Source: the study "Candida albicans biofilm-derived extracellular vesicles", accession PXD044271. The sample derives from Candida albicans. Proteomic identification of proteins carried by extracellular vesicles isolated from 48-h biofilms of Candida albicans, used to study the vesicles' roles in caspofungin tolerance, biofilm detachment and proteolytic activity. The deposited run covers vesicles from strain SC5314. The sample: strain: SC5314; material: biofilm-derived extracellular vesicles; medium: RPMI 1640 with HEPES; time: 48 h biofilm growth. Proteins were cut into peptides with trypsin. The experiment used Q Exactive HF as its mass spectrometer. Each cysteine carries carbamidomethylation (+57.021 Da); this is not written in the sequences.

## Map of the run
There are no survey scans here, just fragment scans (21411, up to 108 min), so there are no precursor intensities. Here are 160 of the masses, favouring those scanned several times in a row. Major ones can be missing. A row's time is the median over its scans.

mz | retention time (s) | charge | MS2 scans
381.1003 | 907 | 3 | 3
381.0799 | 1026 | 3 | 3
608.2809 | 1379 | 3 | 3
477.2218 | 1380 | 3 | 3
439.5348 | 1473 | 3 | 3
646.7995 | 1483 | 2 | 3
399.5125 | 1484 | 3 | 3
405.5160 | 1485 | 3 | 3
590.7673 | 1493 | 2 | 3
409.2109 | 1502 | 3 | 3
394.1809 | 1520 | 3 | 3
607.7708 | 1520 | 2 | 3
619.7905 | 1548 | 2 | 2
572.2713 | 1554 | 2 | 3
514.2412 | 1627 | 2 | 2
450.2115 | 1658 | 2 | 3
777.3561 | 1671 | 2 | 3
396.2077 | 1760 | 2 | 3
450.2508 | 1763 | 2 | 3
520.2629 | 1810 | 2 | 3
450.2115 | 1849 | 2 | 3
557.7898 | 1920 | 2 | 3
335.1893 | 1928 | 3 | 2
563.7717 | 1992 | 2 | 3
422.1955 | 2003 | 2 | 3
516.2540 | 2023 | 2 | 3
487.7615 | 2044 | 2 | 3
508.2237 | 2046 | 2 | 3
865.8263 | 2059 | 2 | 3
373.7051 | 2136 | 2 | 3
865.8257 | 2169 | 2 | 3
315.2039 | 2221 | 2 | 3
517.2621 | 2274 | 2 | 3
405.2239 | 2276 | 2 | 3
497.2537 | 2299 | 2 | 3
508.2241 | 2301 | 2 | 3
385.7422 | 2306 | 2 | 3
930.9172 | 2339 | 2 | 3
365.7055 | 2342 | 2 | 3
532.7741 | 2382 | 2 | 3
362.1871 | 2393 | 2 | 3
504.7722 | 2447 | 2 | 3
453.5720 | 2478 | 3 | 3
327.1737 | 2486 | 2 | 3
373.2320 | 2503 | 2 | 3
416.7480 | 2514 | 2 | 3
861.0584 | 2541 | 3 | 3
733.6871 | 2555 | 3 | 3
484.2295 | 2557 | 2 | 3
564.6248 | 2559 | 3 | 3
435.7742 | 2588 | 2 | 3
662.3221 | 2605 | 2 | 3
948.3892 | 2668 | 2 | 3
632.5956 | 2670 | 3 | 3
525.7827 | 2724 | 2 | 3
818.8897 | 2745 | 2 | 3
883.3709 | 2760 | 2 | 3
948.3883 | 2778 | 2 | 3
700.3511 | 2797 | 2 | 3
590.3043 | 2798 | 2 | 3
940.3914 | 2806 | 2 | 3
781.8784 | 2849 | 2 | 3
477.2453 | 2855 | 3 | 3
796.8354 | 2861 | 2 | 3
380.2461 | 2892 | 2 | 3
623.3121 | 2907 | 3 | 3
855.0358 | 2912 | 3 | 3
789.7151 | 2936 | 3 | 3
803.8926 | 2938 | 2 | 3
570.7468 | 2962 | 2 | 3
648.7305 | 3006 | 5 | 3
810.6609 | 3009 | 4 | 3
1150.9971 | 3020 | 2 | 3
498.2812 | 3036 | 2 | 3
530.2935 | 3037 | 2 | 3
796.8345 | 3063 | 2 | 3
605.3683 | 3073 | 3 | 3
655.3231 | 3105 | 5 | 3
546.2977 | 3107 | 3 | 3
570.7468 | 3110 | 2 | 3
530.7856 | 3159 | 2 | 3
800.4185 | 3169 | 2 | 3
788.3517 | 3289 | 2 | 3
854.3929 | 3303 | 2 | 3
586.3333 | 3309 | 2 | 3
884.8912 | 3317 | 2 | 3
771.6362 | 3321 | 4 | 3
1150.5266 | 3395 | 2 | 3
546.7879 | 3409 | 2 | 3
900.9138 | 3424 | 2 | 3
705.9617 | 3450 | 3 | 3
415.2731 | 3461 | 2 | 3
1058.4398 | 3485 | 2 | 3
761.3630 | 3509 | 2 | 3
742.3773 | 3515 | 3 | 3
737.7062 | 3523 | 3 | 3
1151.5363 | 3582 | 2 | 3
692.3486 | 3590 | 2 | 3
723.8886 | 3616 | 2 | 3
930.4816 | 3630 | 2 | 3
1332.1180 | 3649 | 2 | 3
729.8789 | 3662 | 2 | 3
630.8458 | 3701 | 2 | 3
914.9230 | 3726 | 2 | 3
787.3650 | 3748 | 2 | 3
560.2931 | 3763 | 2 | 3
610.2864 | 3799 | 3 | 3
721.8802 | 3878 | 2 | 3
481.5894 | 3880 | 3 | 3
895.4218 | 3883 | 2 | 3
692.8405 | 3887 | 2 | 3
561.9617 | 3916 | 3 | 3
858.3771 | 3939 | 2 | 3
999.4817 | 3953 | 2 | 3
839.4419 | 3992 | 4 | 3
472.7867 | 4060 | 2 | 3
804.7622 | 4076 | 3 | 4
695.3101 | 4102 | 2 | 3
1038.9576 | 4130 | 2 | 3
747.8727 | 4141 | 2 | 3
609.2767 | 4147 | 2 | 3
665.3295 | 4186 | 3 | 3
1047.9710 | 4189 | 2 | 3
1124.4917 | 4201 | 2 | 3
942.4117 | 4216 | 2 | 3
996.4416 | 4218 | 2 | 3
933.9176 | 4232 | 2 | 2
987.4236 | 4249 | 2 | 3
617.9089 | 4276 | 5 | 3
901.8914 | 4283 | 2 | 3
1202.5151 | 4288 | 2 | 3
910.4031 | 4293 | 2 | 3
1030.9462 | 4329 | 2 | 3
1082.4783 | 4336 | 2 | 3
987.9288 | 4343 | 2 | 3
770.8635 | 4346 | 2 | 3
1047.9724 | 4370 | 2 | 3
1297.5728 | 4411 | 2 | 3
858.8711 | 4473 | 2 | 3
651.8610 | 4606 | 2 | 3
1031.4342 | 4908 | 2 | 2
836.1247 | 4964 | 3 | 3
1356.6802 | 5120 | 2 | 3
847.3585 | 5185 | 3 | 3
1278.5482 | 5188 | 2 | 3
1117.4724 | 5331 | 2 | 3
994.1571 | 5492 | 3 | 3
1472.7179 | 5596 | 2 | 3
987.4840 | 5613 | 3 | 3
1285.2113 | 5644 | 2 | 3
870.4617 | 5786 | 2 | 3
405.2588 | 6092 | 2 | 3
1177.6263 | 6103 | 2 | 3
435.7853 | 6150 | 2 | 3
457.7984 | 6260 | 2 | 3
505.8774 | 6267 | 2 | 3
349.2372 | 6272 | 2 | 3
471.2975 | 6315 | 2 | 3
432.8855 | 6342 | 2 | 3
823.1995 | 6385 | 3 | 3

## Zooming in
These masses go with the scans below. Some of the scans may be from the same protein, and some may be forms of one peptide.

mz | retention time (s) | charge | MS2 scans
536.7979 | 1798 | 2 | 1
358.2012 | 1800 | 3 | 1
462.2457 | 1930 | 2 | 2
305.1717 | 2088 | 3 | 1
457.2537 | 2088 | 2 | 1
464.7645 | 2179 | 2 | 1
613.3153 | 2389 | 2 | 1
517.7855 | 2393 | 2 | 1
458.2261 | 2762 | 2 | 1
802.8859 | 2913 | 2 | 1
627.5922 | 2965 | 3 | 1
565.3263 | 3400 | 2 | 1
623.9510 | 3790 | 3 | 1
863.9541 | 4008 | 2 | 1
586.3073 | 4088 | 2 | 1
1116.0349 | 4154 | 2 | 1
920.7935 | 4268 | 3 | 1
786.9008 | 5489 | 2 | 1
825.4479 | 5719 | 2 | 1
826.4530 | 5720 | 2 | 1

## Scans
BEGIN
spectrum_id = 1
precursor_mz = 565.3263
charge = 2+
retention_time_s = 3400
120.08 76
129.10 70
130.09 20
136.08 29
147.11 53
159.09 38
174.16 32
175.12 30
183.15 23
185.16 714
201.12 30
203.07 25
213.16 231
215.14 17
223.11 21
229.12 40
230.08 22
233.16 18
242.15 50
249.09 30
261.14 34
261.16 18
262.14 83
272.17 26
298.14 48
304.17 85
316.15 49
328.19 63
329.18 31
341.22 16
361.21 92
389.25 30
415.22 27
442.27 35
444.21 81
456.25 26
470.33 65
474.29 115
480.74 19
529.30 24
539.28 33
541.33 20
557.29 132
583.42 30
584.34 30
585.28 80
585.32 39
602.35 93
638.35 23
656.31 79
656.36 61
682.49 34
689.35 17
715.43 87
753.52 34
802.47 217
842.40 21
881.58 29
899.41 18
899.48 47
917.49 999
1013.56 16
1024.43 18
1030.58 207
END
Assigned peaks: 147.11 (y1) | 262.14 (y2) | 361.21 (y3) | 474.29 (y4) | 602.35 (y5) | 715.43 (y6) | 802.47 (y7) | 917.49 (y8) | 1030.58 (y9) | 213.16 (b2) | 328.19 (b3) | 415.22 (b4) | 656.36 (b6) | 129.10 (y1-H2O) | 130.09 (y1-NH3) | 584.34 (y5-H2O) | 585.32 (y5-NH3) | 899.48 (y8-H2O) | 638.35 (b6-H2O) | 185.16 (a2) | 201.12 (internal-SL) | 203.07 (internal-DS) | 229.12 (internal-LD) | 242.15 (internal-LQ) | 298.14 (internal-LDS-H2O) | 316.15 (internal-LDS) | 329.18 (internal-SLQ) | 341.22 (internal-QLV) | 442.27 (internal-SLQL) | 444.21 (internal-DSLQ) | 456.25 (internal-QLVD)
Candidates, best first:
  VLDSLQLVDK: 99%

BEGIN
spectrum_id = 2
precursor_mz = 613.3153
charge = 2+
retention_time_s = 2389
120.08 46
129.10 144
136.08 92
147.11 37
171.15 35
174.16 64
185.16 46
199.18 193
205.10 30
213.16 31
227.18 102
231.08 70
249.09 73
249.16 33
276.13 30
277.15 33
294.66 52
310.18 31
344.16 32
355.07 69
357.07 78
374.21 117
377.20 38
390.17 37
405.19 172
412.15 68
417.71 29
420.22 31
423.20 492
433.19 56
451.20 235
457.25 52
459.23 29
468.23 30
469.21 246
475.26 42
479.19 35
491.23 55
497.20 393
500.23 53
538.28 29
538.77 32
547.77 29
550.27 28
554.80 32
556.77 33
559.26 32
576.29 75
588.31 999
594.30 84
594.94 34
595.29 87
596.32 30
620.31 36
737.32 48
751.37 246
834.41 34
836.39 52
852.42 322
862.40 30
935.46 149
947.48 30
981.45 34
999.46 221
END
Assigned peaks: 420.22 (y4) | 588.31 (y6) | 294.66 (y6²⁺) | 751.37 (y7) | 852.42 (y8) | 999.46 (y9) | 500.23 (y9²⁺) | 556.77 (y10²⁺) | 227.18 (b2) | 374.21 (b3) | 475.26 (b4) | 834.41 (y8-H2O) | 417.71 (y8-H2O²⁺) | 935.46 (y9-CH4SO) | 981.45 (y9-H2O) | 468.23 (y9-CH4SO²⁺) | 491.23 (y9-H2O²⁺) | 547.77 (y10-H2O²⁺) | 457.25 (b4-H2O) | 620.31 (b5-H2O) | 199.18 (a2) | 231.08 (internal-M[Oxidation]T-H2O) | 249.09 (internal-M[Oxidation]T) | 412.15 (internal-M[Oxidation]TY) | 136.08 (imm(Y))
Candidates, best first:
  LIM[Oxidation]TYPASTGR: 99%

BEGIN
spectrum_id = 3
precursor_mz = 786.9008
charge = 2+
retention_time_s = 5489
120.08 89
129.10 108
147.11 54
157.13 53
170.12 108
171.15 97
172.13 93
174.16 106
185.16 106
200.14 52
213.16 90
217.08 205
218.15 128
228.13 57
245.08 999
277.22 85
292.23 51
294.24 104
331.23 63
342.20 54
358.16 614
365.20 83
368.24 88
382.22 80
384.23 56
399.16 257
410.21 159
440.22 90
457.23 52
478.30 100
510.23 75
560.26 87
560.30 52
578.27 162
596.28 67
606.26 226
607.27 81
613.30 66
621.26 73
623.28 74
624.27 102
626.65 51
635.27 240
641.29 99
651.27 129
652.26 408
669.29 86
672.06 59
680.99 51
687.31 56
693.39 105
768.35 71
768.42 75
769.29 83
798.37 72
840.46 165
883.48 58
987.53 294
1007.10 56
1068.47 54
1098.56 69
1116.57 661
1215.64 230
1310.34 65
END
Assigned peaks: 147.11 (y1) | 218.15 (y2) | 331.23 (y3) | 478.30 (y4) | 693.39 (y6) | 840.46 (y7) | 987.53 (y8) | 1116.57 (y9) | 1215.64 (y10) | 245.08 (b2) | 358.16 (b3) | 457.23 (b4) | 129.10 (y1-H2O) | 200.14 (y2-H2O) | 1098.56 (y9-H2O) | 217.08 (a2) | 185.16 (internal-LV-CO) | 213.16 (internal-LV) | 342.20 (internal-ELV) | 510.23 (internal-FFNT) | 120.08 (imm(F))
Candidates, best first:
  DELVEFFNTFIAK: 99%

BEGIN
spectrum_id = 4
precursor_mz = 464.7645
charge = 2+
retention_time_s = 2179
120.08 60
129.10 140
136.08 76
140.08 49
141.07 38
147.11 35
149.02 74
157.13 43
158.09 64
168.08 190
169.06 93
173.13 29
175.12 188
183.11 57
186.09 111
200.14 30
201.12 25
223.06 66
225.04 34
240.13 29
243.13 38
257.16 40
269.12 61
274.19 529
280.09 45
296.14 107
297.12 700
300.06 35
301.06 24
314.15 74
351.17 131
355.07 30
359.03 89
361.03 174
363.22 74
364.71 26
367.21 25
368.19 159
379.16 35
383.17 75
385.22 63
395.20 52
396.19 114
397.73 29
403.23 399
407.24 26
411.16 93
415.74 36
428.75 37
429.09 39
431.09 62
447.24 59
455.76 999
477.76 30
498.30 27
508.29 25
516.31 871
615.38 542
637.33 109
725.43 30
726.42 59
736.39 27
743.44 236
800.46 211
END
Assigned peaks: 175.12 (y1) | 274.19 (y2) | 403.23 (y3) | 516.31 (y4) | 615.38 (y5) | 743.44 (y6) | 800.46 (y7) | 186.09 (b2) | 314.15 (b3) | 257.16 (y2-NH3) | 385.22 (y3-H2O) | 498.30 (y4-H2O) | 725.43 (y6-H2O) | 726.42 (y6-NH3) | 363.22 (y6-H2O²⁺) | 168.08 (b2-H2O) | 169.06 (b2-NH3) | 296.14 (b3-H2O) | 297.12 (b3-NH3) | 395.20 (b4-H2O) | 396.19 (b4-NH3) | 508.29 (b5-H2O) | 637.33 (b6-H2O) | 158.09 (a2) | 455.76 (parent-H2O²⁺) | 243.13 (internal-LE)
Candidates, best first:
  QGQVLEVR: 99%

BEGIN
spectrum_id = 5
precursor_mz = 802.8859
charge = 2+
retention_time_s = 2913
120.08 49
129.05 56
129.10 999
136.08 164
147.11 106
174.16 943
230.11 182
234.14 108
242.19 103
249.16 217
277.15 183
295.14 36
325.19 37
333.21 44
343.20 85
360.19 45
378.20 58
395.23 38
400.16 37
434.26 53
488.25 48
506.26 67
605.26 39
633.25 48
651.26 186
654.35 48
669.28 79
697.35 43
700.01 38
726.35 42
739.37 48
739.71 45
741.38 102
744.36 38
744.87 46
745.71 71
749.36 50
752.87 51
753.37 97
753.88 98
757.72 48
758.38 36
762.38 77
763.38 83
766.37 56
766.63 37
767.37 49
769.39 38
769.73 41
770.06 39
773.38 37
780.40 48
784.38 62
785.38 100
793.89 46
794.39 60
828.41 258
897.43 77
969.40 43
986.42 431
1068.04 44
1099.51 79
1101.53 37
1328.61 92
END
Assigned peaks: nothing assigned
Candidates, best first: no confident match

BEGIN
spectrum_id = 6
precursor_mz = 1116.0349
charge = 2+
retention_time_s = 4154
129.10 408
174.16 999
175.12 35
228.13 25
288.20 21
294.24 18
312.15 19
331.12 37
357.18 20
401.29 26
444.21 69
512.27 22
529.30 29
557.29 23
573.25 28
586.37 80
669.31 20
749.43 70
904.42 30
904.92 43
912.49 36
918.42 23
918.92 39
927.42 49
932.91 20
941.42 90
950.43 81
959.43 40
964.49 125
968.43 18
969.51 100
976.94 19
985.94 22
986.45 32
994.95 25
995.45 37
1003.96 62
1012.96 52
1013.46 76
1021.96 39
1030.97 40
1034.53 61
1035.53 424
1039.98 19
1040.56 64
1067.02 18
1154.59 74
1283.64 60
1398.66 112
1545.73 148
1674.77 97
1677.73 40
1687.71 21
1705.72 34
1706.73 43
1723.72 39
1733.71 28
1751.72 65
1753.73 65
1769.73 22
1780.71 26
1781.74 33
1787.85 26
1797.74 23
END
Assigned peaks: 175.12 (y1) | 288.20 (y2) | 401.29 (y3) | 586.37 (y5) | 749.43 (y6) | 912.49 (y7) | 969.51 (y8) | 1040.56 (y9) | 1154.59 (y10) | 1283.64 (y11) | 1398.66 (y12) | 1545.73 (y13) | 1674.77 (y14) | 1787.85 (y15) | 444.21 (b4) | 557.29 (b5) | 512.27 (y9-NH3²⁺) | 312.15 (b3-H2O) | 669.31 (b6-NH3) | 529.30 (a5) | 331.12 (internal-SEN) | 357.18 (internal-ENL)
Candidates, best first:
  ISENLEFDENAGYYGQLLR: 99%

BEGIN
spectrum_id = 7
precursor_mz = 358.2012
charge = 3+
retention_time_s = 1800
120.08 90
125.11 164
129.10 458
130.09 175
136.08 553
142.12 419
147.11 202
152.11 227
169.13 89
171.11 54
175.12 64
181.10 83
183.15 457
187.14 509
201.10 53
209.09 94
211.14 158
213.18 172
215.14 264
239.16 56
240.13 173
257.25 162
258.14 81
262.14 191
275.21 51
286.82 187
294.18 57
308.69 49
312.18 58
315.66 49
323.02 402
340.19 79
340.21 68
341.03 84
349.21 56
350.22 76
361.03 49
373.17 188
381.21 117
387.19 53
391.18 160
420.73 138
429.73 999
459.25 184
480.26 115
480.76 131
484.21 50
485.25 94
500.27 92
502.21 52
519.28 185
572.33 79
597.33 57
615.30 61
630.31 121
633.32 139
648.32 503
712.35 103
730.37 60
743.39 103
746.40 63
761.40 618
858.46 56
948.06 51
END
Assigned peaks: 147.11 (y1) | 262.14 (y2) | 391.18 (y3) | 519.28 (y4) | 648.32 (y5) | 761.40 (y6) | 381.21 (y6²⁺) | 858.46 (y7) | 429.73 (y7²⁺) | 286.82 (y7³⁺) | 480.26 (y8²⁺) | 215.14 (b2) | 129.10 (y1-H2O) | 130.09 (y1-NH3) | 373.17 (y3-H2O) | 630.31 (y5-H2O) | 315.66 (y5-H2O²⁺) | 743.39 (y6-H2O) | 420.73 (y7-H2O²⁺) | 294.18 (b3-H2O) | 187.14 (a2) | 183.15 (internal-PL-CO) | 211.14 (internal-PL) | 240.13 (internal-EK-H2O) | 258.14 (internal-EK) | 340.19 (internal-PLE) | 387.19 (internal-EKE) | 500.27 (internal-LEKE) | 502.21 (internal-EKED) | 597.33 (internal-PLEKE) | 712.35 (internal-PLEKED) | 480.76 (y8²⁺ isotope)
Candidates, best first:
  LTPLEKEDK: 99%

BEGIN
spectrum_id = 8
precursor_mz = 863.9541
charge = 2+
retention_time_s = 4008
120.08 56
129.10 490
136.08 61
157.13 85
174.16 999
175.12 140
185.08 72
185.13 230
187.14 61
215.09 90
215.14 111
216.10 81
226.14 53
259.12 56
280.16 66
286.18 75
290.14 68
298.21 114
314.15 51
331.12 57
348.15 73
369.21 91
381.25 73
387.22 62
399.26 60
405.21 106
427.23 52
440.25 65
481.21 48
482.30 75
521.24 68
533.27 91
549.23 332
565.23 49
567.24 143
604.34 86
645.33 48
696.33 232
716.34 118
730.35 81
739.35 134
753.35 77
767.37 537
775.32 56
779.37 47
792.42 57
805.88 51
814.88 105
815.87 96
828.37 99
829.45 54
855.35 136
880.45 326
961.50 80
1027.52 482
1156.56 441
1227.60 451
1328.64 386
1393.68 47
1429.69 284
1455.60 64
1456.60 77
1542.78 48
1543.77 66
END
Assigned peaks: 175.12 (y1) | 405.21 (y3) | 533.27 (y4) | 696.33 (y5) | 767.37 (y6) | 880.45 (y7) | 1027.52 (y8) | 1156.56 (y9) | 1227.60 (y10) | 1328.64 (y11) | 1429.69 (y12) | 1542.78 (y13) | 185.13 (b2) | 298.21 (b3) | 399.26 (b4) | 381.25 (b4-H2O) | 482.30 (b5-H2O) | 829.45 (b8-H2O) | 157.13 (a2) | 187.14 (internal-LT-CO) | 215.14 (internal-LT) | 286.18 (internal-ALT) | 387.22 (internal-ALTT) | 120.08 (imm(F)) | 136.08 (imm(Y))
Candidates, best first:
  LALTTAEFLAYQTER: 99%

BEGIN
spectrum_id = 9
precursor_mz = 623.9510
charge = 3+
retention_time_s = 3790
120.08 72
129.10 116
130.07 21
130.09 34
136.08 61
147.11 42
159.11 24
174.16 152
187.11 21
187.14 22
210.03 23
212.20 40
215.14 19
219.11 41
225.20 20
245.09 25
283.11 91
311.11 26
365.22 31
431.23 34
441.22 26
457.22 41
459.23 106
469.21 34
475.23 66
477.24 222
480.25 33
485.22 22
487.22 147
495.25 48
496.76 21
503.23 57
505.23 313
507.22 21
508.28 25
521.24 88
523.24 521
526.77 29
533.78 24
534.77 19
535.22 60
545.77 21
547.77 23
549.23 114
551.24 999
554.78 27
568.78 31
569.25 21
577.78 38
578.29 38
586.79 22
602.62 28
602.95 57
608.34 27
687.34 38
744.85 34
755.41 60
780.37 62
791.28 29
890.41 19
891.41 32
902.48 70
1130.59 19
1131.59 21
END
Assigned peaks: 147.11 (y1) | 365.22 (y3) | 480.25 (y4) | 608.34 (y5) | 755.41 (y6) | 902.48 (y7) | 508.28 (y8²⁺) | 1130.59 (y9) | 687.34 (y11²⁺) | 744.85 (y12²⁺) | 780.37 (y13²⁺) | 311.11 (b2) | 129.10 (y1-H2O) | 130.09 (y1-NH3) | 791.28 (b7-CH4SO) | 283.11 (a2) | 602.62 (parent-CH4SO³⁺) | 120.08 (imm(F)) | 136.08 (imm(Y)) | 602.95 (parent-CH4SO³⁺ isotope) | 1131.59 (y9 isotope)
Candidates, best first:
  M[Oxidation]YADDQDLFFKDFAK: 99%

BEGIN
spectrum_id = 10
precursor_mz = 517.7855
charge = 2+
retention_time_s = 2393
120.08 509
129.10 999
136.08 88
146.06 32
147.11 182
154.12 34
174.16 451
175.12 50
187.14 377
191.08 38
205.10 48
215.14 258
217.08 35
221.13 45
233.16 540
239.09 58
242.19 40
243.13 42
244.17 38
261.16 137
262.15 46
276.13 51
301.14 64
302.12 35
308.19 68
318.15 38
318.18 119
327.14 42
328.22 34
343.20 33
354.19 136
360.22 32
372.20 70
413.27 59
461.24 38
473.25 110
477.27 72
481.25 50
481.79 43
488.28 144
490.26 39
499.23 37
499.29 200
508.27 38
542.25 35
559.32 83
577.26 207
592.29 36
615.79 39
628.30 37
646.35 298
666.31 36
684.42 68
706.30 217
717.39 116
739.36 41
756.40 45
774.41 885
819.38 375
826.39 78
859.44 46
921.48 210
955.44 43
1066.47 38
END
Assigned peaks: 147.11 (y1) | 360.22 (y3) | 488.28 (y5) | 559.32 (y6) | 646.35 (y7) | 717.39 (y8) | 774.41 (y9) | 921.48 (y10) | 461.24 (y10²⁺) | 261.16 (b2) | 318.18 (b3) | 129.10 (y1-H2O) | 343.20 (y3-NH3) | 756.40 (y9-H2O) | 233.16 (a2) | 276.13 (internal-FGA) | 120.08 (imm(F))
Candidates, best first:
  LFGASAGANVK: 99%

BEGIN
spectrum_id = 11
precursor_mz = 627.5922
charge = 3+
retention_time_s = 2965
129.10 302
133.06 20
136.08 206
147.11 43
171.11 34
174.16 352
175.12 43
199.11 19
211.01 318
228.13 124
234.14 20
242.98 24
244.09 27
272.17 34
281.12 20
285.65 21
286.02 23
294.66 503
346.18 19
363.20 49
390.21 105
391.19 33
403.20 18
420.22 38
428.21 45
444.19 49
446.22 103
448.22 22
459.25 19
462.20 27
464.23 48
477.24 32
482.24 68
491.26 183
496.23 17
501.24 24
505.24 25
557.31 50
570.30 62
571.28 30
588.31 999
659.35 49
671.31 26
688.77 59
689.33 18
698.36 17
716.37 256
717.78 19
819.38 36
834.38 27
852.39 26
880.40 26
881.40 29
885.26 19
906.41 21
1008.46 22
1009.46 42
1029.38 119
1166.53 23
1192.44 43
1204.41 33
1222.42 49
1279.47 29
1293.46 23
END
Assigned peaks: nothing assigned
Candidates, best first: unidentified

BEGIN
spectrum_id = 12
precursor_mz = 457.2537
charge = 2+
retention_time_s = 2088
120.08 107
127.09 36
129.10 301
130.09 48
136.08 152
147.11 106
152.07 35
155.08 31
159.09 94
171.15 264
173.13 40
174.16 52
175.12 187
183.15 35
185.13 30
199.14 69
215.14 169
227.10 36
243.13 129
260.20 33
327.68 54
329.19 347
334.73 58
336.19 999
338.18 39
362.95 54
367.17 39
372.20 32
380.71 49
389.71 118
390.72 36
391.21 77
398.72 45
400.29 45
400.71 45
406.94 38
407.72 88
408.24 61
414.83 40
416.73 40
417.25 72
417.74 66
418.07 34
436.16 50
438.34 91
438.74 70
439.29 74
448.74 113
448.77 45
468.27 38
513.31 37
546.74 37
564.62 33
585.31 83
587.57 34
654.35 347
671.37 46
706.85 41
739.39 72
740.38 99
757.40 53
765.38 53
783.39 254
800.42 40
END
Assigned peaks: 175.12 (y1) | 329.19 (y3) | 671.37 (y5) | 336.19 (y5²⁺) | 800.42 (y6) | 400.71 (y6²⁺) | 243.13 (b2) | 585.31 (b4) | 739.39 (b6) | 468.27 (y4-NH3) | 654.35 (y5-NH3) | 327.68 (y5-NH3²⁺) | 783.39 (y6-NH3) | 215.14 (a2) | 448.74 (parent-NH3²⁺) | 127.09 (internal-PG-CO) | 155.08 (internal-PG) | 159.09 (imm(W))
Candidates, best first:
  IEWRPGR: 70%

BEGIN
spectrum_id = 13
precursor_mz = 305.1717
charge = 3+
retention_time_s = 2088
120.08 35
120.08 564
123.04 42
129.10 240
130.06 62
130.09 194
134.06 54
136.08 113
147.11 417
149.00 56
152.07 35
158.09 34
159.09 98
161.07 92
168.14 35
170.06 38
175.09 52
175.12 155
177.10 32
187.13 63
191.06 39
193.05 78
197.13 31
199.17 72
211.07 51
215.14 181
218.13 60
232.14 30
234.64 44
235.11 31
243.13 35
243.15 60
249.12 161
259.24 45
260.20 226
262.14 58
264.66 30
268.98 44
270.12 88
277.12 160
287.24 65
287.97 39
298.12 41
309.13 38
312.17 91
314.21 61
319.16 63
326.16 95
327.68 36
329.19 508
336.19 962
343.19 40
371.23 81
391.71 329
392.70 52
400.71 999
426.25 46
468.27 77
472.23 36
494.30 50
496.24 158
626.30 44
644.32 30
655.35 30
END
Assigned peaks: 175.12 (y1) | 232.14 (y2) | 329.19 (y3) | 243.15 (y4²⁺) | 336.19 (y5²⁺) | 400.71 (y6²⁺) | 243.13 (b2) | 158.09 (y1-NH3) | 312.17 (y3-NH3) | 468.27 (y4-NH3) | 234.64 (y4-NH3²⁺) | 327.68 (y5-NH3²⁺) | 391.71 (y6-H2O²⁺) | 215.14 (a2) | 343.19 (internal-WR) | 472.23 (internal-EWR) | 159.09 (imm(W))
Candidates, best first:
  IEWRPGR: 99%

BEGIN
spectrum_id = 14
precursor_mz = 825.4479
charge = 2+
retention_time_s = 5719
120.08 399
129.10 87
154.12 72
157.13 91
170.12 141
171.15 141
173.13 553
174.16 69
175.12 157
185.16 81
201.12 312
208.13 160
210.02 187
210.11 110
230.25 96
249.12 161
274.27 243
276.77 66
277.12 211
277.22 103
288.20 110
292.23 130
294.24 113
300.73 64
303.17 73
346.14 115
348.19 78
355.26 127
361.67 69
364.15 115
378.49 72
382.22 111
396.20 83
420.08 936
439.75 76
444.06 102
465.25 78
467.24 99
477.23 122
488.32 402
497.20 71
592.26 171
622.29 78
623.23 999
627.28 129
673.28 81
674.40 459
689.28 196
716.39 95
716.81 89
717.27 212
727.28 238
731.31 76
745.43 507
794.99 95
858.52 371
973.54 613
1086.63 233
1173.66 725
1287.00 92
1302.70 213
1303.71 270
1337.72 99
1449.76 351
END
Assigned peaks: 175.12 (y1) | 288.20 (y2) | 488.32 (y4) | 674.40 (y5) | 745.43 (y6) | 858.52 (y7) | 973.54 (y8) | 1086.63 (y9) | 1173.66 (y10) | 1302.70 (y11) | 1449.76 (y12) | 201.12 (b2) | 348.19 (b3) | 477.23 (b4) | 716.39 (y12-H2O²⁺) | 173.13 (a2) | 249.12 (internal-FE-CO) | 277.12 (internal-FE) | 346.14 (internal-FES-H2O) | 364.15 (internal-FES) | 120.08 (imm(F)) | 1303.71 (y11 isotope)
Candidates, best first:
  SIFESLDLAWSLLR: 99%

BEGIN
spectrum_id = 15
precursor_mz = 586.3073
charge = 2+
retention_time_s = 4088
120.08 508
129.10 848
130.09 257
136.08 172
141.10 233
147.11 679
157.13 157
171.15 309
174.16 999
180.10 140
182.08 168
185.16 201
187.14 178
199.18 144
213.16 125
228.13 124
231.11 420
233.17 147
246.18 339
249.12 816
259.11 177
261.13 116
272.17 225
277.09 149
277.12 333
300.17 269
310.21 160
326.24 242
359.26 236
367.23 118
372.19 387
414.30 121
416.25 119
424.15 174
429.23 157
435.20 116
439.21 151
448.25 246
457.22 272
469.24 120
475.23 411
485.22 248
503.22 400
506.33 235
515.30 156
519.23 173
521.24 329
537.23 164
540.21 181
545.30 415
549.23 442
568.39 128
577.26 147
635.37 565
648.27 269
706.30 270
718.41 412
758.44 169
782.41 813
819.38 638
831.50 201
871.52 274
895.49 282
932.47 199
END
Assigned peaks: 147.11 (y1) | 246.18 (y2) | 359.26 (y3) | 506.33 (y4) | 635.37 (y5) | 782.41 (y6) | 895.49 (y7) | 448.25 (y7²⁺) | 277.12 (b2) | 537.23 (b4) | 129.10 (y1-H2O) | 130.09 (y1-NH3) | 718.41 (y6-CH4SO) | 831.50 (y7-CH4SO) | 416.25 (y7-CH4SO²⁺) | 259.11 (b2-H2O) | 372.19 (b3-H2O) | 519.23 (b4-H2O) | 648.27 (b5-H2O) | 249.12 (a2) | 424.15 (internal-M[Oxidation]EF) | 120.08 (imm(F))
Candidates, best first:
  EFLM[Oxidation]EFLVK: 99%

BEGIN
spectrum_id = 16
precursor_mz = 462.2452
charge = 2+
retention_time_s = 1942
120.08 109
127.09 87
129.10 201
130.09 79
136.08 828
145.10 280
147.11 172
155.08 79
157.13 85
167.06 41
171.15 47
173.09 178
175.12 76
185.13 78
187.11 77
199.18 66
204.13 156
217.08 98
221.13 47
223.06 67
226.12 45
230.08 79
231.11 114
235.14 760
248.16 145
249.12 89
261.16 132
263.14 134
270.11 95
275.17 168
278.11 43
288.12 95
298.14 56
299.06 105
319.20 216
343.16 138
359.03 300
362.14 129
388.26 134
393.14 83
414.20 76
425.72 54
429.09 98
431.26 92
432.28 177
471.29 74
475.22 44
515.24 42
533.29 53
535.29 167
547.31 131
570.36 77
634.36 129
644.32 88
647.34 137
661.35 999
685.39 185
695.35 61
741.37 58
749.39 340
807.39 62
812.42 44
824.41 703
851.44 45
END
Assigned peaks: 147.11 (y1) | 248.16 (y2) | 319.20 (y3) | 432.28 (y4) | 547.31 (y5) | 661.35 (y6) | 824.41 (y7) | 263.14 (b2) | 129.10 (y1-H2O) | 130.09 (y1-NH3) | 644.32 (y6-NH3) | 807.39 (y7-NH3) | 235.14 (a2) | 145.10 (internal-AT-CO) | 155.08 (internal-AT-H2O) | 157.13 (internal-IA-CO) | 173.09 (internal-AT) | 185.13 (internal-IA) | 230.08 (internal-ND) | 278.11 (internal-YN) | 343.16 (internal-NDI) | 393.14 (internal-YND) | 414.20 (internal-NDIA) | 136.08 (imm(Y))
Candidates, best first:
  VYNDIATK: 99%

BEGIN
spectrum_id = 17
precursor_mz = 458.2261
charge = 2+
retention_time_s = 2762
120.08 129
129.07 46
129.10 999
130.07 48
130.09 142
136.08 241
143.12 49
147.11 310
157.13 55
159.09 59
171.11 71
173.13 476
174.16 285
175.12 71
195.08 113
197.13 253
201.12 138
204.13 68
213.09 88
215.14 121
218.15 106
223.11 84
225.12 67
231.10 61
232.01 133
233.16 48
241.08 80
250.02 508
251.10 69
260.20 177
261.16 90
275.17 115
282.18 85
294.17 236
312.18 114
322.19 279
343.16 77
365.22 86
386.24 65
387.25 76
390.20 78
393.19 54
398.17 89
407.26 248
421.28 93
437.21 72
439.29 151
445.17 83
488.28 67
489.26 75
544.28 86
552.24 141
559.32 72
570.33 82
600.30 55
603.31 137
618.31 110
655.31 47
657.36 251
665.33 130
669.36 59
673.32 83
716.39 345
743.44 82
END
Assigned peaks: 147.11 (y1) | 260.20 (y2) | 407.26 (y3) | 570.33 (y4) | 657.36 (y5) | 129.10 (y1-H2O) | 130.09 (y1-NH3) | 241.08 (b2-H2O) | 231.10 (a2) | 120.08 (imm(F)) | 136.08 (imm(Y))
Candidates, best first:
  EESYFLK: 99%

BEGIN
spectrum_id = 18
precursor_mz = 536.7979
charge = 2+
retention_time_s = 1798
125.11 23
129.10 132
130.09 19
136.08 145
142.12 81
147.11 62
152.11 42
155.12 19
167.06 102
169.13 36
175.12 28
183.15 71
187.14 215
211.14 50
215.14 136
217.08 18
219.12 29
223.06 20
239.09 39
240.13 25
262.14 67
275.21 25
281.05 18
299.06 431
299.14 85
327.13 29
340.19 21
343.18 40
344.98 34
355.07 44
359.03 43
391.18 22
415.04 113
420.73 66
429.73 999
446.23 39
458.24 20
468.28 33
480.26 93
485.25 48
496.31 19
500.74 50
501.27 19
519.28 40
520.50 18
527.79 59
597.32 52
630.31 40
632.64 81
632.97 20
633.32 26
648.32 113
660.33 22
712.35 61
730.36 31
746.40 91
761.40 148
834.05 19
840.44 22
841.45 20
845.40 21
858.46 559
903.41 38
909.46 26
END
The same neutral mass as scan 7, in a different charge state and at about the same time. Recurring here: scan 7's y2, y3, y4, y5, y6, y7, y7²⁺ and y8²⁺.
Assigned peaks: 147.11 (y1) | 262.14 (y2) | 391.18 (y3) | 519.28 (y4) | 648.32 (y5) | 761.40 (y6) | 858.46 (y7) | 429.73 (y7²⁺) | 480.26 (y8²⁺) | 215.14 (b2) | 129.10 (y1-H2O) | 130.09 (y1-NH3) | 501.27 (y4-H2O) | 630.31 (y5-H2O) | 420.73 (y7-H2O²⁺) | 909.46 (b8-NH3) | 187.14 (a2) | 527.79 (parent-H2O²⁺) | 183.15 (internal-PL-CO) | 211.14 (internal-PL) | 340.19 (internal-PLE) | 468.28 (internal-PLEK) | 597.32 (internal-PLEKE) | 712.35 (internal-PLEKED)
Candidates, best first:
  LTPLEKEDK: 99%

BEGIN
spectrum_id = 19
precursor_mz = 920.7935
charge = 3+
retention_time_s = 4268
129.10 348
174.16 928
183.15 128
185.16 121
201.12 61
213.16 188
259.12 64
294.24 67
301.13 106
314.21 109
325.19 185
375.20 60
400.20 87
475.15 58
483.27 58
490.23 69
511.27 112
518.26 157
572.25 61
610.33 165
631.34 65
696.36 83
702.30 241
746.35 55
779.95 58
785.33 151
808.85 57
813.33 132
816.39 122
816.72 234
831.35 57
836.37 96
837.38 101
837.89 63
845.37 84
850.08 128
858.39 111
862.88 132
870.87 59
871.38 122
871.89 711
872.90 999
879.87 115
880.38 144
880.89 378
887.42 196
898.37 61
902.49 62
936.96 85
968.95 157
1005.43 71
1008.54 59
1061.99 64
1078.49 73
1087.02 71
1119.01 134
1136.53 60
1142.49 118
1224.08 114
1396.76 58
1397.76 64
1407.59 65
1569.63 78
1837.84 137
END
Assigned peaks: 375.20 (y3) | 490.23 (y4) | 702.30 (y6) | 858.39 (y8) | 1005.43 (y9) | 1142.49 (y10) | 1837.84 (y17) | 968.95 (y18²⁺) | 1061.99 (y19²⁺) | 1119.01 (y20²⁺) | 1224.08 (y22²⁺) | 816.39 (y22³⁺) | 850.08 (y23³⁺) | 213.16 (b2) | 314.21 (b3) | 1078.49 (y10-CH4SO) | 936.96 (y18-CH4SO²⁺) | 1087.02 (y20-CH4SO²⁺) | 185.16 (a2) | 816.72 (y22³⁺ isotope)
Candidates, best first:
  VITPINWVPGDDVLVHM[Oxidation]GVPDDEAR: 99%

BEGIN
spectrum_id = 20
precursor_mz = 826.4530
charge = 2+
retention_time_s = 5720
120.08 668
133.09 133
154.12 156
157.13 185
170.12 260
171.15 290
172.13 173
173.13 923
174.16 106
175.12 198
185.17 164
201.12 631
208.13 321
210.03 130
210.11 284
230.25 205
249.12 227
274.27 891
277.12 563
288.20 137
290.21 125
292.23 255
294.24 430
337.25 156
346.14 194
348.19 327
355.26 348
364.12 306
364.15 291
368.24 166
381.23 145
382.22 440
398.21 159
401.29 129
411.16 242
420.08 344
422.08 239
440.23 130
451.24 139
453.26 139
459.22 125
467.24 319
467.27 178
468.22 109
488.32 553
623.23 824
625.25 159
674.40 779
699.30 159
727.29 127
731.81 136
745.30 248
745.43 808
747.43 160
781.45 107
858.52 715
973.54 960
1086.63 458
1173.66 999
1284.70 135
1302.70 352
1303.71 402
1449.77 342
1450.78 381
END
Assigned peaks: 175.12 (y1) | 288.20 (y2) | 401.29 (y3) | 488.32 (y4) | 674.40 (y5) | 745.43 (y6) | 858.52 (y7) | 973.54 (y8) | 1086.63 (y9) | 1173.66 (y10) | 1302.70 (y11) | 1449.77 (y12) | 201.12 (b2) | 348.19 (b3) | 1284.70 (y11-H2O) | 459.22 (b4-H2O) | 173.13 (a2) | 249.12 (internal-FE-CO) | 277.12 (internal-FE) | 346.14 (internal-FES-H2O) | 364.15 (internal-FES) | 120.08 (imm(F)) | 1303.71 (y11 isotope) | 1450.78 (y12 isotope)
Candidates, best first:
  SIFESLDLAWSLLR via the M+2 peak: 99%

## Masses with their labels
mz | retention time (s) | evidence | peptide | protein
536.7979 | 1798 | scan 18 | LTPLEKEDK | PRX1
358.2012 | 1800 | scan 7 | LTPLEKEDK | PRX1
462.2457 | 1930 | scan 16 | VYNDIATK | CCP1
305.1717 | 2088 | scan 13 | IEWRPGR | CCP1
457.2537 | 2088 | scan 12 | IEWRPGR (uncertain) | CCP1, if the peptide is right
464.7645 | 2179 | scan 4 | QGQVLEVR | VMA2
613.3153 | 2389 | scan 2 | LIM[Oxidation]TYPASTGR | PRX1
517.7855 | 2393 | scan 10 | LFGASAGANVK | CCP1
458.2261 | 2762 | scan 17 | EESYFLK | CCP1
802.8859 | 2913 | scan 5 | unlabelled | -
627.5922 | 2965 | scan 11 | unlabelled | -
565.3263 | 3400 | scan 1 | VLDSLQLVDK | PRX1
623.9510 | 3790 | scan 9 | M[Oxidation]YADDQDLFFKDFAK | CCP1
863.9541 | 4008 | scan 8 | LALTTAEFLAYQTER | VMA2
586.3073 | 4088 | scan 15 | EFLM[Oxidation]EFLVK | CCP1
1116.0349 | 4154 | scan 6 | ISENLEFDENAGYYGQLLR | CCP1
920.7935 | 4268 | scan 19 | VITPINWVPGDDVLVHM[Oxidation]GVPDDEAR | PRX1
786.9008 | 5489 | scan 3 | DELVEFFNTFIAK | STE23
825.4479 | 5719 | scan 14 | SIFESLDLAWSLLR | VMA2
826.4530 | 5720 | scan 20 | SIFESLDLAWSLLR via the M+2 peak | VMA2

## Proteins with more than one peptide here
- Scans 1, 2, 7, 18 and 19: 4 peptides of Thioredoxin peroxidase (PRX1, Q5A5A0). These scans cover residues 166-176, 184-193, 196-220 and 235-243 of its 243 residues.
- Scans 4, 8, 14 and 20: 3 peptides of V-type proton ATPase subunit B (VMA2, Q59PT0). These scans cover residues 64-71, 258-272 and 453-466 of its 512 residues.
- Scans 6, 9, 10, 13, 15, 16 and 17: 7 peptides of Cytochrome c peroxidase, mitochondrial (CCP1, Q5AEN1). These scans cover residues 67-77, 93-119, 161-169, 195-201, 312-318 and 322-336 of its 366 residues. Scan 12 may belong here too.